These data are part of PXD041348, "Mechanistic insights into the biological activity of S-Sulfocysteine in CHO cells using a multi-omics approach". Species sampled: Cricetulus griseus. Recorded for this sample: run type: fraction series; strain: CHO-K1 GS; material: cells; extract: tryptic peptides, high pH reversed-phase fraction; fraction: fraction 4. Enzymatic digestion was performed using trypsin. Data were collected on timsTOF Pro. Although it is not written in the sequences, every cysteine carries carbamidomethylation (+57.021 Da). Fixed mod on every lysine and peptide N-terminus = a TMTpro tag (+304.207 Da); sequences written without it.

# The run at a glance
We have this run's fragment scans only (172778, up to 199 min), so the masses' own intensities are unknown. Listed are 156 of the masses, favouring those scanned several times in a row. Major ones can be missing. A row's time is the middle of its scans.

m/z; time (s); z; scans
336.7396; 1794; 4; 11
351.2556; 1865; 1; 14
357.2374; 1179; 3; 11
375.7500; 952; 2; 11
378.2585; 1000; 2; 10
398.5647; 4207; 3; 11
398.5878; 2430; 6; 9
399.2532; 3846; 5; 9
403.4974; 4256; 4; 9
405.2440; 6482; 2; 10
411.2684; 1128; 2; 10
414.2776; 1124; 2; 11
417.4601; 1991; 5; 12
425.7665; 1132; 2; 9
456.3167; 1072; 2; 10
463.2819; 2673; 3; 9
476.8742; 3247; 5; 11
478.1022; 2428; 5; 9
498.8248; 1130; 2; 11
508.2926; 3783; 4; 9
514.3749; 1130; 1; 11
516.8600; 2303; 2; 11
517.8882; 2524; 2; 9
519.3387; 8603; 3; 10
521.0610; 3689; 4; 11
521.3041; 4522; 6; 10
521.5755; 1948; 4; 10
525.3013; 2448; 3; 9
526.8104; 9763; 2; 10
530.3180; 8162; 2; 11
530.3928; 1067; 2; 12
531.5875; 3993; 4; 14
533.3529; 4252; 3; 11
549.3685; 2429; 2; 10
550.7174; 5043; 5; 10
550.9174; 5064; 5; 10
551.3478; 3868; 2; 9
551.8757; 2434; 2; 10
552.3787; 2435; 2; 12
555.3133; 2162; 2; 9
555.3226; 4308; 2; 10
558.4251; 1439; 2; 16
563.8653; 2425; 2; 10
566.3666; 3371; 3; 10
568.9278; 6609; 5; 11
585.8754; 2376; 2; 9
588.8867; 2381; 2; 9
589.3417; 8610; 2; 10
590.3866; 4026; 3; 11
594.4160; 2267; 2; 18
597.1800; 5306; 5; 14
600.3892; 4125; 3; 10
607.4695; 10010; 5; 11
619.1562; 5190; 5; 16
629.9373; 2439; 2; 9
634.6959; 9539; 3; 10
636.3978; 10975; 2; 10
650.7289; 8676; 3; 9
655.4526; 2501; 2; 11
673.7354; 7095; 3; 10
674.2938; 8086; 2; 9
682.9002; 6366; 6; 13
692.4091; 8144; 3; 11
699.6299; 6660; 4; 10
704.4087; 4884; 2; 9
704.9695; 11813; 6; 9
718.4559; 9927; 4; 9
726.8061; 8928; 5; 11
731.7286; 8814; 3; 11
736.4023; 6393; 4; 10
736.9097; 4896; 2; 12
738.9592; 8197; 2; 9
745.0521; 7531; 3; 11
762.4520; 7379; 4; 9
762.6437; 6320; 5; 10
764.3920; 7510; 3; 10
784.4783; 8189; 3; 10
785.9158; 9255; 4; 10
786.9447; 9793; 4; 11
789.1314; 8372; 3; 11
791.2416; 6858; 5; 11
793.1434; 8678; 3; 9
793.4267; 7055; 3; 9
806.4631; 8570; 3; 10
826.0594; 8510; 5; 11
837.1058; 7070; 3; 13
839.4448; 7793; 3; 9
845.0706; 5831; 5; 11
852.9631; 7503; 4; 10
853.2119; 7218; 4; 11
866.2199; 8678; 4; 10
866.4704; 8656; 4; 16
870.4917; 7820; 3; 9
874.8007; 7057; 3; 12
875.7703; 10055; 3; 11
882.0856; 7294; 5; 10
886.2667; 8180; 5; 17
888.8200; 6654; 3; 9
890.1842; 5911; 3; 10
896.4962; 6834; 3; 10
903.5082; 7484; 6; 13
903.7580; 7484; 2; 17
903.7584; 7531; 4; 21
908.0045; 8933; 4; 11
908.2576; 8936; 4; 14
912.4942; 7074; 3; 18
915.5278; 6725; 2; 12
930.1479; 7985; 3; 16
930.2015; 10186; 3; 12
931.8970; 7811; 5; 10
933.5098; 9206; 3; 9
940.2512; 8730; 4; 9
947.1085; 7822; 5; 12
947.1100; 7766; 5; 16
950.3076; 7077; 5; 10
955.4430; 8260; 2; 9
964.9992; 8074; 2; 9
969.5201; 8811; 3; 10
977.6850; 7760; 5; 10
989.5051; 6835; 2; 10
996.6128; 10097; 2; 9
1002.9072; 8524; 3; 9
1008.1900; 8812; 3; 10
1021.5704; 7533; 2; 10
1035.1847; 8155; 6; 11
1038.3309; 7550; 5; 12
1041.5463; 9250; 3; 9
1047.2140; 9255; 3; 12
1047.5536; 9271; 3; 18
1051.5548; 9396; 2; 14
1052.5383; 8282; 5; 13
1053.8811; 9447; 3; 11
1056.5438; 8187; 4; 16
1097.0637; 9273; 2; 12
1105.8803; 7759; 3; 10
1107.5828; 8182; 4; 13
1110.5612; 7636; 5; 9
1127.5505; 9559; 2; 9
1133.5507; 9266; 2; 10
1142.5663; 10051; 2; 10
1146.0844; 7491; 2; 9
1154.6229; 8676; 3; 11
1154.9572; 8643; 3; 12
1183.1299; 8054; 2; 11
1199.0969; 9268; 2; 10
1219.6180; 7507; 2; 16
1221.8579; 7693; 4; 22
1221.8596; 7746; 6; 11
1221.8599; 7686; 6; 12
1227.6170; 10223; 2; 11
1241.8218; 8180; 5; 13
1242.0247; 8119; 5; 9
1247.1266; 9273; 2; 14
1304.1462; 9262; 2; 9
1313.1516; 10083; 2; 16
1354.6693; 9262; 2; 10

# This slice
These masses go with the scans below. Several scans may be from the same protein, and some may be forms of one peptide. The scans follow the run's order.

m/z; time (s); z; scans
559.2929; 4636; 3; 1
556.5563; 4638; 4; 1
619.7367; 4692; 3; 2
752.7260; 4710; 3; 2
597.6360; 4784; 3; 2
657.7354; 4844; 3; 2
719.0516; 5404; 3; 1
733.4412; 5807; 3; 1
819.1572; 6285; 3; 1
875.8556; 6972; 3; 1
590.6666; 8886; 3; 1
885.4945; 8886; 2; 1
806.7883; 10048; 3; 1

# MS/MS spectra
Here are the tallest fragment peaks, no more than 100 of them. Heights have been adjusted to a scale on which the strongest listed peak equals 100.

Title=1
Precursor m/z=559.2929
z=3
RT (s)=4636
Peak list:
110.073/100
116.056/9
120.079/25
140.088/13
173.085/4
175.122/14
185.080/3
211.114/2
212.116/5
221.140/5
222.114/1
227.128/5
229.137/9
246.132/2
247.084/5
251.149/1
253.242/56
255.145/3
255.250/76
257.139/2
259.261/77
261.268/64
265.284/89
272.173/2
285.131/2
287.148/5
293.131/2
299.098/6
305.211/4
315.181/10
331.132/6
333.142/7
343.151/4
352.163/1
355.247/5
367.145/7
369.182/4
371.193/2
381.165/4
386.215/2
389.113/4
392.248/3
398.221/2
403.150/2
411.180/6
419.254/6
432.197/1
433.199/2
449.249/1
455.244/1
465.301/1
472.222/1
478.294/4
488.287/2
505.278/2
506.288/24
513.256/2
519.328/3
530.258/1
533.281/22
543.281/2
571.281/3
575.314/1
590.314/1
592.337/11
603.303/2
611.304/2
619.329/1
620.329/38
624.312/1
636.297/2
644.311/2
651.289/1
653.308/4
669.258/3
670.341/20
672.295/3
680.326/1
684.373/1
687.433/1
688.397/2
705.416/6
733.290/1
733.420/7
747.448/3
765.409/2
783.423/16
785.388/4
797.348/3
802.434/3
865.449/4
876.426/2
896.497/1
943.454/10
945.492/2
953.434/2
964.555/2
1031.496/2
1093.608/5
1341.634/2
Peak labels: 175.122 -> y1 +R, 272.173 -> y2 +P, 386.215 -> y3 +N, 533.281 -> y4 +F, 670.341 -> y5 +H, 783.423 -> y6 +L, 943.454 -> y7 +C, 392.248 -> b1 +S, 506.288 -> b2 +N, 620.329 -> b3 +N, 733.420 -> b4 +L, 255.145 -> y2-NH3, 369.182 -> y3-NH3, 653.308 -> y5-NH3, 603.303 -> b3-NH3, 876.426 -> b5-NH3, 478.294 -> a2, 592.337 -> a3, 705.416 -> a4, 398.221 -> int. LHF, 411.180 -> int. CLH, 110.073 -> Imm-H, 120.079 -> Imm-F
Matches:
1. SNNLCLHFNPR (0.99)
Protein: Galectin-1 (LGALS1, P48538)

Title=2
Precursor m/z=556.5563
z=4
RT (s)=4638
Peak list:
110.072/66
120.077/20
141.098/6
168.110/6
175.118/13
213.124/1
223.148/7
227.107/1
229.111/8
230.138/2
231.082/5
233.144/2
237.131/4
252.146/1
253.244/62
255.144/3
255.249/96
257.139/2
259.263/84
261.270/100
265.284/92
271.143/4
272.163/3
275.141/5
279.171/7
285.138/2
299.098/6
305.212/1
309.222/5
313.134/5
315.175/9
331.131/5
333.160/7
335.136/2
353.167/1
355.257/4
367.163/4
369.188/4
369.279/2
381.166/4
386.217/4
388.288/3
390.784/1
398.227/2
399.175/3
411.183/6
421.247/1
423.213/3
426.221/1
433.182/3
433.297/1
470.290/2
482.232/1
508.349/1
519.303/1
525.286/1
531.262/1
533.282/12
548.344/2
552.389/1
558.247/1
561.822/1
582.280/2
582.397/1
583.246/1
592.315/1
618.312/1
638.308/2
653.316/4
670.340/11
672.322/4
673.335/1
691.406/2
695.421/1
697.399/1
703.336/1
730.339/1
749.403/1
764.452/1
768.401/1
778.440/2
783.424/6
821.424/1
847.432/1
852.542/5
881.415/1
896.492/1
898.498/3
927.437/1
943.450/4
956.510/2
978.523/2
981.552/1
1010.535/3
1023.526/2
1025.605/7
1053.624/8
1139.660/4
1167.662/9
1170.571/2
Compared with scan 1, the neutral mass is about 547.34 Da heavier. The peaks in common include that scan's y1, y3, y4, y5, y6 and y7. Moved by the same mass: scan 1's b2 to 1053.624 (b4 here), b3 to 1167.662 (b5 here).
Peak labels: 175.118 -> y1 +R, 386.217 -> y3 +NP, 533.282 -> y4 +F, 670.340 -> y5 +H, 783.424 -> y6 +L, 943.450 -> y7 +C, 1170.571 -> y9 +NL, 852.542 -> b2 +KD, 470.290 -> b3++ +S, 1053.624 -> b4 +N, 1167.662 -> b5 +N, 255.144 -> y2-NH3, 369.188 -> y3-NH3, 653.316 -> y5-NH3, 1139.660 -> a5, 110.072 -> Imm-H, 305.212 -> intact tag
Matches:
1. KDSNNLCLHFNPR (0.98)
Protein: Galectin-1 (LGALS1, P48538)

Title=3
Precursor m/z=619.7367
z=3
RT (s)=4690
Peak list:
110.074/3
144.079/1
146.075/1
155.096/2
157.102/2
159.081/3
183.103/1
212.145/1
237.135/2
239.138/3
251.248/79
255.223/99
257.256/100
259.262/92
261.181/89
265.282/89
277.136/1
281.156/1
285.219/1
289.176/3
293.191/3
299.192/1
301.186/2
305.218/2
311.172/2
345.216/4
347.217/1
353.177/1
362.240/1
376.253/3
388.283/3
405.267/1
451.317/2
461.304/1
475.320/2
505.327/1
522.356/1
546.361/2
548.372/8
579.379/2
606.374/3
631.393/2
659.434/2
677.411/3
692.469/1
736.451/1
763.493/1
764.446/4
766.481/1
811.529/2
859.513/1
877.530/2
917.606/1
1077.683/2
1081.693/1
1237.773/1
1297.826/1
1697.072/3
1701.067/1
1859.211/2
Peak labels: 451.317 -> y1 +K, 548.372 -> y2 +P, 505.327 -> b2 +TV, 606.374 -> b3 +T, 677.411 -> b4 +A, 764.446 -> b5 +S, 877.530 -> b6 +I, 859.513 -> b6-H2O, 736.451 -> a5
Matches:
1. TVTASIKPK (0.90)
Protein: procollagen-proline 3-dioxygenase (P3h2, A0A8C2MV81)

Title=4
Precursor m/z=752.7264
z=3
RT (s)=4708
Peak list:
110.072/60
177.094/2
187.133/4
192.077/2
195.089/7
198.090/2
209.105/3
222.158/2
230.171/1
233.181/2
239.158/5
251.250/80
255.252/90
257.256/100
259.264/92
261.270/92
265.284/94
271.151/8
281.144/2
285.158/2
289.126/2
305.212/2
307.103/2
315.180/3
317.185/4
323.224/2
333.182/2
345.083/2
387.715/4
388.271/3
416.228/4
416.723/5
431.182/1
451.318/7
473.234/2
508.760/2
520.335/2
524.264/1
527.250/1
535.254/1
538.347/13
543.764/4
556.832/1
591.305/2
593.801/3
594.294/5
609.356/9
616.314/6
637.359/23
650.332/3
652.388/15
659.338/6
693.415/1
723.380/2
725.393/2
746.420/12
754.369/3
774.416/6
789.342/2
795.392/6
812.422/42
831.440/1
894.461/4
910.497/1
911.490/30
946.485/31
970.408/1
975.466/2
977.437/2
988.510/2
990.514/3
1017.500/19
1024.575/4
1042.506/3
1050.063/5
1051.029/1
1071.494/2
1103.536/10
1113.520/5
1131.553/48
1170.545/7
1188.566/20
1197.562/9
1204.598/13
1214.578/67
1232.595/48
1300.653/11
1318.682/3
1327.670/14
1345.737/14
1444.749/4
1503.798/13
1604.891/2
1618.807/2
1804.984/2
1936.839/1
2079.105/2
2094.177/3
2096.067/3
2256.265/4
Peak labels: 451.318 -> y1 +K, 538.347 -> y2 +S, 652.388 -> y3 +N, 812.422 -> y4 +C, 911.490 -> y5 +V, 1024.575 -> y6 +I, 637.359 -> b3 +FNA, 774.416 -> b4 +H, 387.715 -> b4++, 831.440 -> b5 +G, 416.228 -> b5++, 946.485 -> b6 +D, 1017.500 -> b7 +A, 1131.553 -> b8 +N, 1232.595 -> b9 +T, 1444.749 -> b11 +IV, 520.335 -> y2-H2O, 795.392 -> y4-NH3, 894.461 -> y5-NH3, 1113.520 -> b8-H2O, 1214.578 -> b9-H2O, 1327.670 -> b10-H2O, 609.356 -> a3, 746.420 -> a4, 1204.598 -> a9, 110.072 -> Imm-H, 305.212 -> intact tag
Matches:
1. FNAHGDANTIVCNSK (0.99)
Protein: Galectin-1 (LGALS1, P48538)

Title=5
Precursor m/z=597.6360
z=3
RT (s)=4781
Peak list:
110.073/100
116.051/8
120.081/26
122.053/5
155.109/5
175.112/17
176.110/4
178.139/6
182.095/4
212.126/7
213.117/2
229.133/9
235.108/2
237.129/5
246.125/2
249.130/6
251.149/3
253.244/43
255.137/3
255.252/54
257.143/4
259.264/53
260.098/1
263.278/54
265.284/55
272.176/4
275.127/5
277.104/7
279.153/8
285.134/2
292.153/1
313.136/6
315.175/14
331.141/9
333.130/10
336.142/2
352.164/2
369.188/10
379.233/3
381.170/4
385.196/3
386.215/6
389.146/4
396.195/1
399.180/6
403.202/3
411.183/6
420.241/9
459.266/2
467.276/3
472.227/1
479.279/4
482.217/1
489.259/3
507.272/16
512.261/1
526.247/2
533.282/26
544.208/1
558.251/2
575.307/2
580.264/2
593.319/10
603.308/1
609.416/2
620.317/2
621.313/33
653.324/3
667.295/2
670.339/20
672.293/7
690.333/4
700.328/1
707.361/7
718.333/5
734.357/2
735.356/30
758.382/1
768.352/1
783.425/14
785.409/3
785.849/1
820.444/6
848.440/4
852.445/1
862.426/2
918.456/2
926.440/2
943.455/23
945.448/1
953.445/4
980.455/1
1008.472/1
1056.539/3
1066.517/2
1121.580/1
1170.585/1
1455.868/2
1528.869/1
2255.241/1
Against scan 1, this peptide measures about 115.03 Da heavier. Shared peaks include scan 1's y2, y3, y4, y5, y6 and y7. Moved by the same mass: scan 1's b1 to 507.272 (b2 here), b2 to 621.313 (b3 here), b3 to 735.356 (b4 here), b4 to 848.440 (b5 here).
Peak labels: 272.176 -> y2 +PR, 386.215 -> y3 +N, 533.282 -> y4 +F, 670.339 -> y5 +H, 783.425 -> y6 +L, 943.455 -> y7 +C, 472.227 -> y7++, 1056.539 -> y8 +L, 1170.585 -> y9 +N, 420.241 -> b1 +D, 507.272 -> b2 +S, 621.313 -> b3 +N, 735.356 -> b4 +N, 848.440 -> b5 +L, 1008.472 -> b6 +C, 369.188 -> y3-NH3, 653.324 -> y5-NH3, 926.440 -> y7-NH3, 489.259 -> b2-H2O, 603.308 -> b3-H2O, 718.333 -> b4-NH3, 479.279 -> a2, 593.319 -> a3, 707.361 -> a4, 820.444 -> a5, 251.149 -> int. LH, 285.134 -> int. HF, 399.180 -> int. HFN, 411.183 -> int. CLH, 512.261 -> int. LHFN, 558.251 -> int. CLHF, 110.073 -> Imm-H, 120.081 -> Imm-F
Matches:
1. DSNNLCLHFNPR (0.99)
Protein: Galectin-1 (LGALS1, P48538)

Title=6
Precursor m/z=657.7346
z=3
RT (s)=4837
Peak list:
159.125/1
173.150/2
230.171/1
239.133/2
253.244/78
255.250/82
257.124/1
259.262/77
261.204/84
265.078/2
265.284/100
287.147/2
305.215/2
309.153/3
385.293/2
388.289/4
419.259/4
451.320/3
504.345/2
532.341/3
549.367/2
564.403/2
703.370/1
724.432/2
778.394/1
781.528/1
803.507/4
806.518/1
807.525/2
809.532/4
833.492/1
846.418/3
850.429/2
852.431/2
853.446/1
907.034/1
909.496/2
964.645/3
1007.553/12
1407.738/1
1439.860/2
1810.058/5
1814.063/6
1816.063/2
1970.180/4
Peak labels: 451.320 -> y1 +K, 564.403 -> y2 +L, 724.432 -> y3 +C, 1007.553 -> y6 +PGE, 1439.860 -> y7 +K, 419.259 -> b1 +N, 532.341 -> b2 +L, 964.645 -> b3 +K, 504.345 -> a2, 305.215 -> intact tag
Matches:
1. NLKPGECLK (0.85)
2. other (0.15)
Protein: Galectin-1 (LGALS1, P48538)

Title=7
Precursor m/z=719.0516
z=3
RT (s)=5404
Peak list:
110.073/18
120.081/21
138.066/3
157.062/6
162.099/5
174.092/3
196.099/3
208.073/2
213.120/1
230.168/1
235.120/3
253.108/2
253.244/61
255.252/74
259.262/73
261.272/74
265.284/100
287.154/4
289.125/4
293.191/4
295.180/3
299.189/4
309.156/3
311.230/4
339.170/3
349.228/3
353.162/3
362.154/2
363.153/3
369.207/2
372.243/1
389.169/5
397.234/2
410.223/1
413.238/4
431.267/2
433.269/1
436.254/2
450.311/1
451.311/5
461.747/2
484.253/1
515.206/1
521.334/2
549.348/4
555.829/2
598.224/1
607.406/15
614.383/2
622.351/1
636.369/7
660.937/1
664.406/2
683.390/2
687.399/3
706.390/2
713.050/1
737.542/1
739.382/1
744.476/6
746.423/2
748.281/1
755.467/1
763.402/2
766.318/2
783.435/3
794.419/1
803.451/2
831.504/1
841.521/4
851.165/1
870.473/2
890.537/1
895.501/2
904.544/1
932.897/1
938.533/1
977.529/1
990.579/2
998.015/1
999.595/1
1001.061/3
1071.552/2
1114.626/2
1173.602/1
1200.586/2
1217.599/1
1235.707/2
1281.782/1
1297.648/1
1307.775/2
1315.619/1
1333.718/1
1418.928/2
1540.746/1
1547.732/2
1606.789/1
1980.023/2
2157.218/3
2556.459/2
Peak labels: 451.311 -> y1 +K, 607.406 -> y3 +GV, 744.476 -> y4 +H, 841.521 -> y5 +P, 1606.789 -> y13, 436.254 -> b1 +M, 549.348 -> b2 +I, 636.369 -> b3 +S, 783.435 -> b4 +F, 870.473 -> b5 +S, 1071.552 -> b8 +SGG, 1200.586 -> b9 +E, 938.533 -> y6-NH3, 521.334 -> a2, 713.050 -> prec-H2O+++, 110.073 -> Imm-H, 120.081 -> Imm-F
Matches:
1. MISFSSGGENPHGVK (0.90)
Protein: procollagen-proline 3-dioxygenase (P3h2, A0A8C2MV81)

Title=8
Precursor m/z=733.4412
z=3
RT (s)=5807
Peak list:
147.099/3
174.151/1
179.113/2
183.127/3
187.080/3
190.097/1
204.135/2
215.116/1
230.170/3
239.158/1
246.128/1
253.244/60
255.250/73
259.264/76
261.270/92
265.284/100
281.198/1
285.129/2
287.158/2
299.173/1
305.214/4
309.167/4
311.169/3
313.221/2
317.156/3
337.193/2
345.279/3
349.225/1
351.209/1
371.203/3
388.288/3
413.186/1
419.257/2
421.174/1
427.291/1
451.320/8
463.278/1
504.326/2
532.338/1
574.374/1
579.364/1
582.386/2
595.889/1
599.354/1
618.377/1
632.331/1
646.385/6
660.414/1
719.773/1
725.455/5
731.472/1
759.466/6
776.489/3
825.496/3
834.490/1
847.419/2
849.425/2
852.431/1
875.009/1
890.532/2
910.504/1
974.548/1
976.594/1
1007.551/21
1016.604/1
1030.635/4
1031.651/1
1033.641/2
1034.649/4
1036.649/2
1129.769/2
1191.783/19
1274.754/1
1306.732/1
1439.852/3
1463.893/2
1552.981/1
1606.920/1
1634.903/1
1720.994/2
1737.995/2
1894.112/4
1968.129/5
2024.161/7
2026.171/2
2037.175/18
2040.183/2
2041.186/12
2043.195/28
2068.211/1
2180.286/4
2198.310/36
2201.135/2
Relative to scan 6, this peptide measures about 227.12 Da heavier. Shared peaks include that scan's b1, b2, y1, y6 and y7. Shifted by that mass: that scan's b3 to 1191.783 (b5 here).
Peak labels: 451.320 -> y1 +K, 910.504 -> y5, 1007.551 -> y6 +P, 1439.852 -> y7 +K, 890.532 -> y10++ +LNL, 419.257 -> b1 +N, 532.338 -> b2 +L, 646.385 -> b3 +N, 759.466 -> b4 +L, 1191.783 -> b5 +K, 1634.903 -> b9, 731.472 -> a4, 1606.920 -> a9, 2198.310 -> prec, 305.214 -> intact tag
Matches:
1. NLNLKPGECLK (0.90)
Protein: Galectin-1 (LGALS1, P48538)

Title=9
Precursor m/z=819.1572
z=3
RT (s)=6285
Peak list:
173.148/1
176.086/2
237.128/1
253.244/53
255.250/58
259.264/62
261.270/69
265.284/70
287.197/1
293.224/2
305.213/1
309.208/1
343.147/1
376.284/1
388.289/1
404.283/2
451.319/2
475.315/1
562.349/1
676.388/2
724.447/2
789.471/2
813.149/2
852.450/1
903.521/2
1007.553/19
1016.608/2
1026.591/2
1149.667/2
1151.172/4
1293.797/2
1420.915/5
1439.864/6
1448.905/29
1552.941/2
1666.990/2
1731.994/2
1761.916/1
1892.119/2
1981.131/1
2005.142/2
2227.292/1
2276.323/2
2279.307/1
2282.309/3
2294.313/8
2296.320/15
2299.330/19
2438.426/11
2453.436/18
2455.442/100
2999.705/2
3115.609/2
Compared with scan 8, the neutral mass is about 257.15 Da heavier. The peaks in common include scan 8's y1, y6 and y7. Shifted by that mass: scan 8's b2 to 789.471 (b5 here), b3 to 903.521 (b6 here), b4 to 1016.608 (b7 here), b5 to 1448.905 (b8 here).
Peak labels: 451.319 -> y1 +K, 724.447 -> y3 +CL, 1007.553 -> y6 +PGE, 1439.864 -> y7 +K, 1552.941 -> y8 +L, 1666.990 -> y9 +N, 1981.131 -> y12 +SNL, 1026.591 -> y13++ +A, 404.283 -> b1 +V, 475.315 -> b2 +A, 562.349 -> b3 +S, 676.388 -> b4 +N, 789.471 -> b5 +L, 903.521 -> b6 +N, 1016.608 -> b7 +L, 1448.905 -> b8 +K, 1731.994 -> b11 +PGE, 2005.142 -> b13 +CL, 376.284 -> a1, 1420.915 -> a8, 813.149 -> prec-H2O+++, 2455.442 -> prec, 305.213 -> intact tag
Matches:
1. VASNLNLKPGECLK (0.90)
Protein: Galectin-1 (LGALS1, P48538)

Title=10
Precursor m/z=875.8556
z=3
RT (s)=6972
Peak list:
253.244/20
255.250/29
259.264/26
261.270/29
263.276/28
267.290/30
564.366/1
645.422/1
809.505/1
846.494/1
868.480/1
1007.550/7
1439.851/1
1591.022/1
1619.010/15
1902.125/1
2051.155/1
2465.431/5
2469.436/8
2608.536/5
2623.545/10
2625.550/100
Relative to scan 9, the neutral mass is about 170.10 Da heavier. Shared peaks include scan 9's y6 and y7. Shifted by that mass: scan 9's b2 to 645.422 (b4 here), b4 to 846.494 (b6 here), b8 to 1619.010 (b10 here), b11 to 1902.125 (b13 here).
Peak labels: 1007.550 -> y6, 1439.851 -> y7 +K, 645.422 -> b4, 846.494 -> b6 +SN, 1619.010 -> b10, 1902.125 -> b13 +PGE, 1591.022 -> a10, 2625.550 -> prec
Matches:
1. GLVASNLNLKPGECLK (0.90)
Protein: Galectin-1 (LGALS1, P48538)

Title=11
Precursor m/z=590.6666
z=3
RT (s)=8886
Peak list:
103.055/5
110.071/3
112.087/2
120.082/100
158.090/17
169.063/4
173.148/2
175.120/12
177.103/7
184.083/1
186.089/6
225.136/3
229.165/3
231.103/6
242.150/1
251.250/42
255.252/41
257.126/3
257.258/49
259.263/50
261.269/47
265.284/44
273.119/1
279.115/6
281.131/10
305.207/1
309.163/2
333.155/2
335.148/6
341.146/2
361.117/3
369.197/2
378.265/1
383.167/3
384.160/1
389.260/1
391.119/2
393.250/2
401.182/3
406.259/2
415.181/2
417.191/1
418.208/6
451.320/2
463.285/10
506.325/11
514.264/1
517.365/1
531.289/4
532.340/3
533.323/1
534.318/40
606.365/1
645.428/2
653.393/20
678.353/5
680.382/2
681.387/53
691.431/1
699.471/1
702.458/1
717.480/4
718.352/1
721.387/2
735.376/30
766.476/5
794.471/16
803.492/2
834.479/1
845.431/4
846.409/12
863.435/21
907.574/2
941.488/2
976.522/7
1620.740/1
Peak labels: 175.120 -> y1 +R, 418.208 -> y3 +QD, 531.289 -> y4 +I, 678.353 -> y5 +F, 735.376 -> y6 +G, 863.435 -> y7 +Q, 976.522 -> y8 +L, 406.259 -> b1 +T, 463.285 -> b2 +G, 534.318 -> b3 +A, 681.387 -> b4 +F, 794.471 -> b5 +L, 907.574 -> b6 +L, 158.090 -> y1-NH3, 273.119 -> y2-NH3, 401.182 -> y3-NH3, 514.264 -> y4-NH3, 718.352 -> y6-NH3, 845.431 -> y7-H2O, 846.409 -> y7-NH3, 378.265 -> a1, 506.325 -> a3, 653.393 -> a4, 766.476 -> a5, 242.150 -> int. LQ, 333.155 -> int. QGF, 112.087 -> Imm-R-NH3, 120.082 -> Imm-F
Matches:
1. TGAFLLQGFIQDR (0.99)
Protein: Apoptosis regulator BAX (H671_6g15970, A0A061HYX3)

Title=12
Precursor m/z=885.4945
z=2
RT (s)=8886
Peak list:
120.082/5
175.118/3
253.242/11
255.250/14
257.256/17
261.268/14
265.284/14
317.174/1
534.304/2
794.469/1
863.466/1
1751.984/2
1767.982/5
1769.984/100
Peak labels: 175.118 -> y1 +R, 794.469 -> b5, 1769.984 -> prec, 120.082 -> Imm-F
Matches:
1. TGAFLLQGFIQDR (0.60)
2. other (0.40)
Protein: Apoptosis regulator BAX (H671_6g15970, A0A061HYX3), if the peptide is right

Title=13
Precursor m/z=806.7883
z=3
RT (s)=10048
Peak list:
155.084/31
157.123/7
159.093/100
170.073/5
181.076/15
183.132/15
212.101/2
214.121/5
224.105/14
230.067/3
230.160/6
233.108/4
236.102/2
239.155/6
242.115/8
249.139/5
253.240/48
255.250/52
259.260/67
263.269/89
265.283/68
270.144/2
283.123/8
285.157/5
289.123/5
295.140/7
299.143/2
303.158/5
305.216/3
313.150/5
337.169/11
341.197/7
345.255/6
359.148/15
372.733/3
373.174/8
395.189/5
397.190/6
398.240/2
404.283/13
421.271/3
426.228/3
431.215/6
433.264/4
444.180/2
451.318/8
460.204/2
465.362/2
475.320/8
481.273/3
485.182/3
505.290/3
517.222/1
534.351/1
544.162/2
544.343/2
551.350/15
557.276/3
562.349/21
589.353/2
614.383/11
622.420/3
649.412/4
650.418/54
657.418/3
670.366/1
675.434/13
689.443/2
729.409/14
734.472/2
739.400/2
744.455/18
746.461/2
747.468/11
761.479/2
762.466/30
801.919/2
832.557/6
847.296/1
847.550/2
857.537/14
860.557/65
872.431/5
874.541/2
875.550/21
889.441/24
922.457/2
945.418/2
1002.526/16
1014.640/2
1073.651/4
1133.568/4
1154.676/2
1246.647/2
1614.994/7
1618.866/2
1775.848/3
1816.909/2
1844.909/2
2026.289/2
Peak labels: 451.318 -> y1 +K, 614.383 -> y2 +Y, 729.409 -> y3 +D, 889.441 -> y4 +C, 1002.526 -> y5 +L, 1133.568 -> y6 +M, 1246.647 -> y7 +I, 404.283 -> b1 +V, 551.350 -> b2 +F, 650.418 -> b3 +V, 747.468 -> b4 +P, 860.557 -> b5 +L, 1014.640 -> b7 +PG, 622.420 -> a3, 832.557 -> a5, 224.105 -> int. PGS-H2O, 242.115 -> int. PGS, 313.150 -> int. PGSA, 557.276 -> int. PGSAIM, 305.216 -> intact tag
Matches:
1. VFVPLPGSAIMLCDYK (0.99)
Protein: Protein odr-4 homolog (Odr4, G3GWV8)

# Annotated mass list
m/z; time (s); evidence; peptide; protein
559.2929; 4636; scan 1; SNNLCLHFNPR; LGALS1
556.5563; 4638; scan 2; KDSNNLCLHFNPR; LGALS1
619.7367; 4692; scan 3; TVTASIKPK; P3h2
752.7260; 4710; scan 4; FNAHGDANTIVCNSK; LGALS1
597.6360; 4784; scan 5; DSNNLCLHFNPR; LGALS1
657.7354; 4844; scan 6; NLKPGECLK; LGALS1
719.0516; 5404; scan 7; MISFSSGGENPHGVK; P3h2
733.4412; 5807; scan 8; NLNLKPGECLK; LGALS1
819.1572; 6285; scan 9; VASNLNLKPGECLK; LGALS1
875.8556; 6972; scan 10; GLVASNLNLKPGECLK; LGALS1
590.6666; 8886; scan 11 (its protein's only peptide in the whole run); TGAFLLQGFIQDR; Apoptosis regulator BAX (A0A061HYX3) (rests on one peptide)
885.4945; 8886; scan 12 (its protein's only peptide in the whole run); TGAFLLQGFIQDR (uncertain); Apoptosis regulator BAX (A0A061HYX3), if the peptide is right (rests on one peptide)
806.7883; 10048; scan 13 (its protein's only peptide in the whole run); VFVPLPGSAIMLCDYK; Odr4 (rests on one peptide)

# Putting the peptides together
- Scans 1, 2, 4, 5, 6, 8, 9 and 10: 8 peptides of Galectin-1 (LGALS1, P48538). These scans cover residues 4-19 and 37-64 of its 135 residues.
- Scans 3 and 7: 2 peptides of procollagen-proline 3-dioxygenase (P3h2, A0A8C2MV81). These scans cover residues 625-633 and 637-651 of its 704 residues.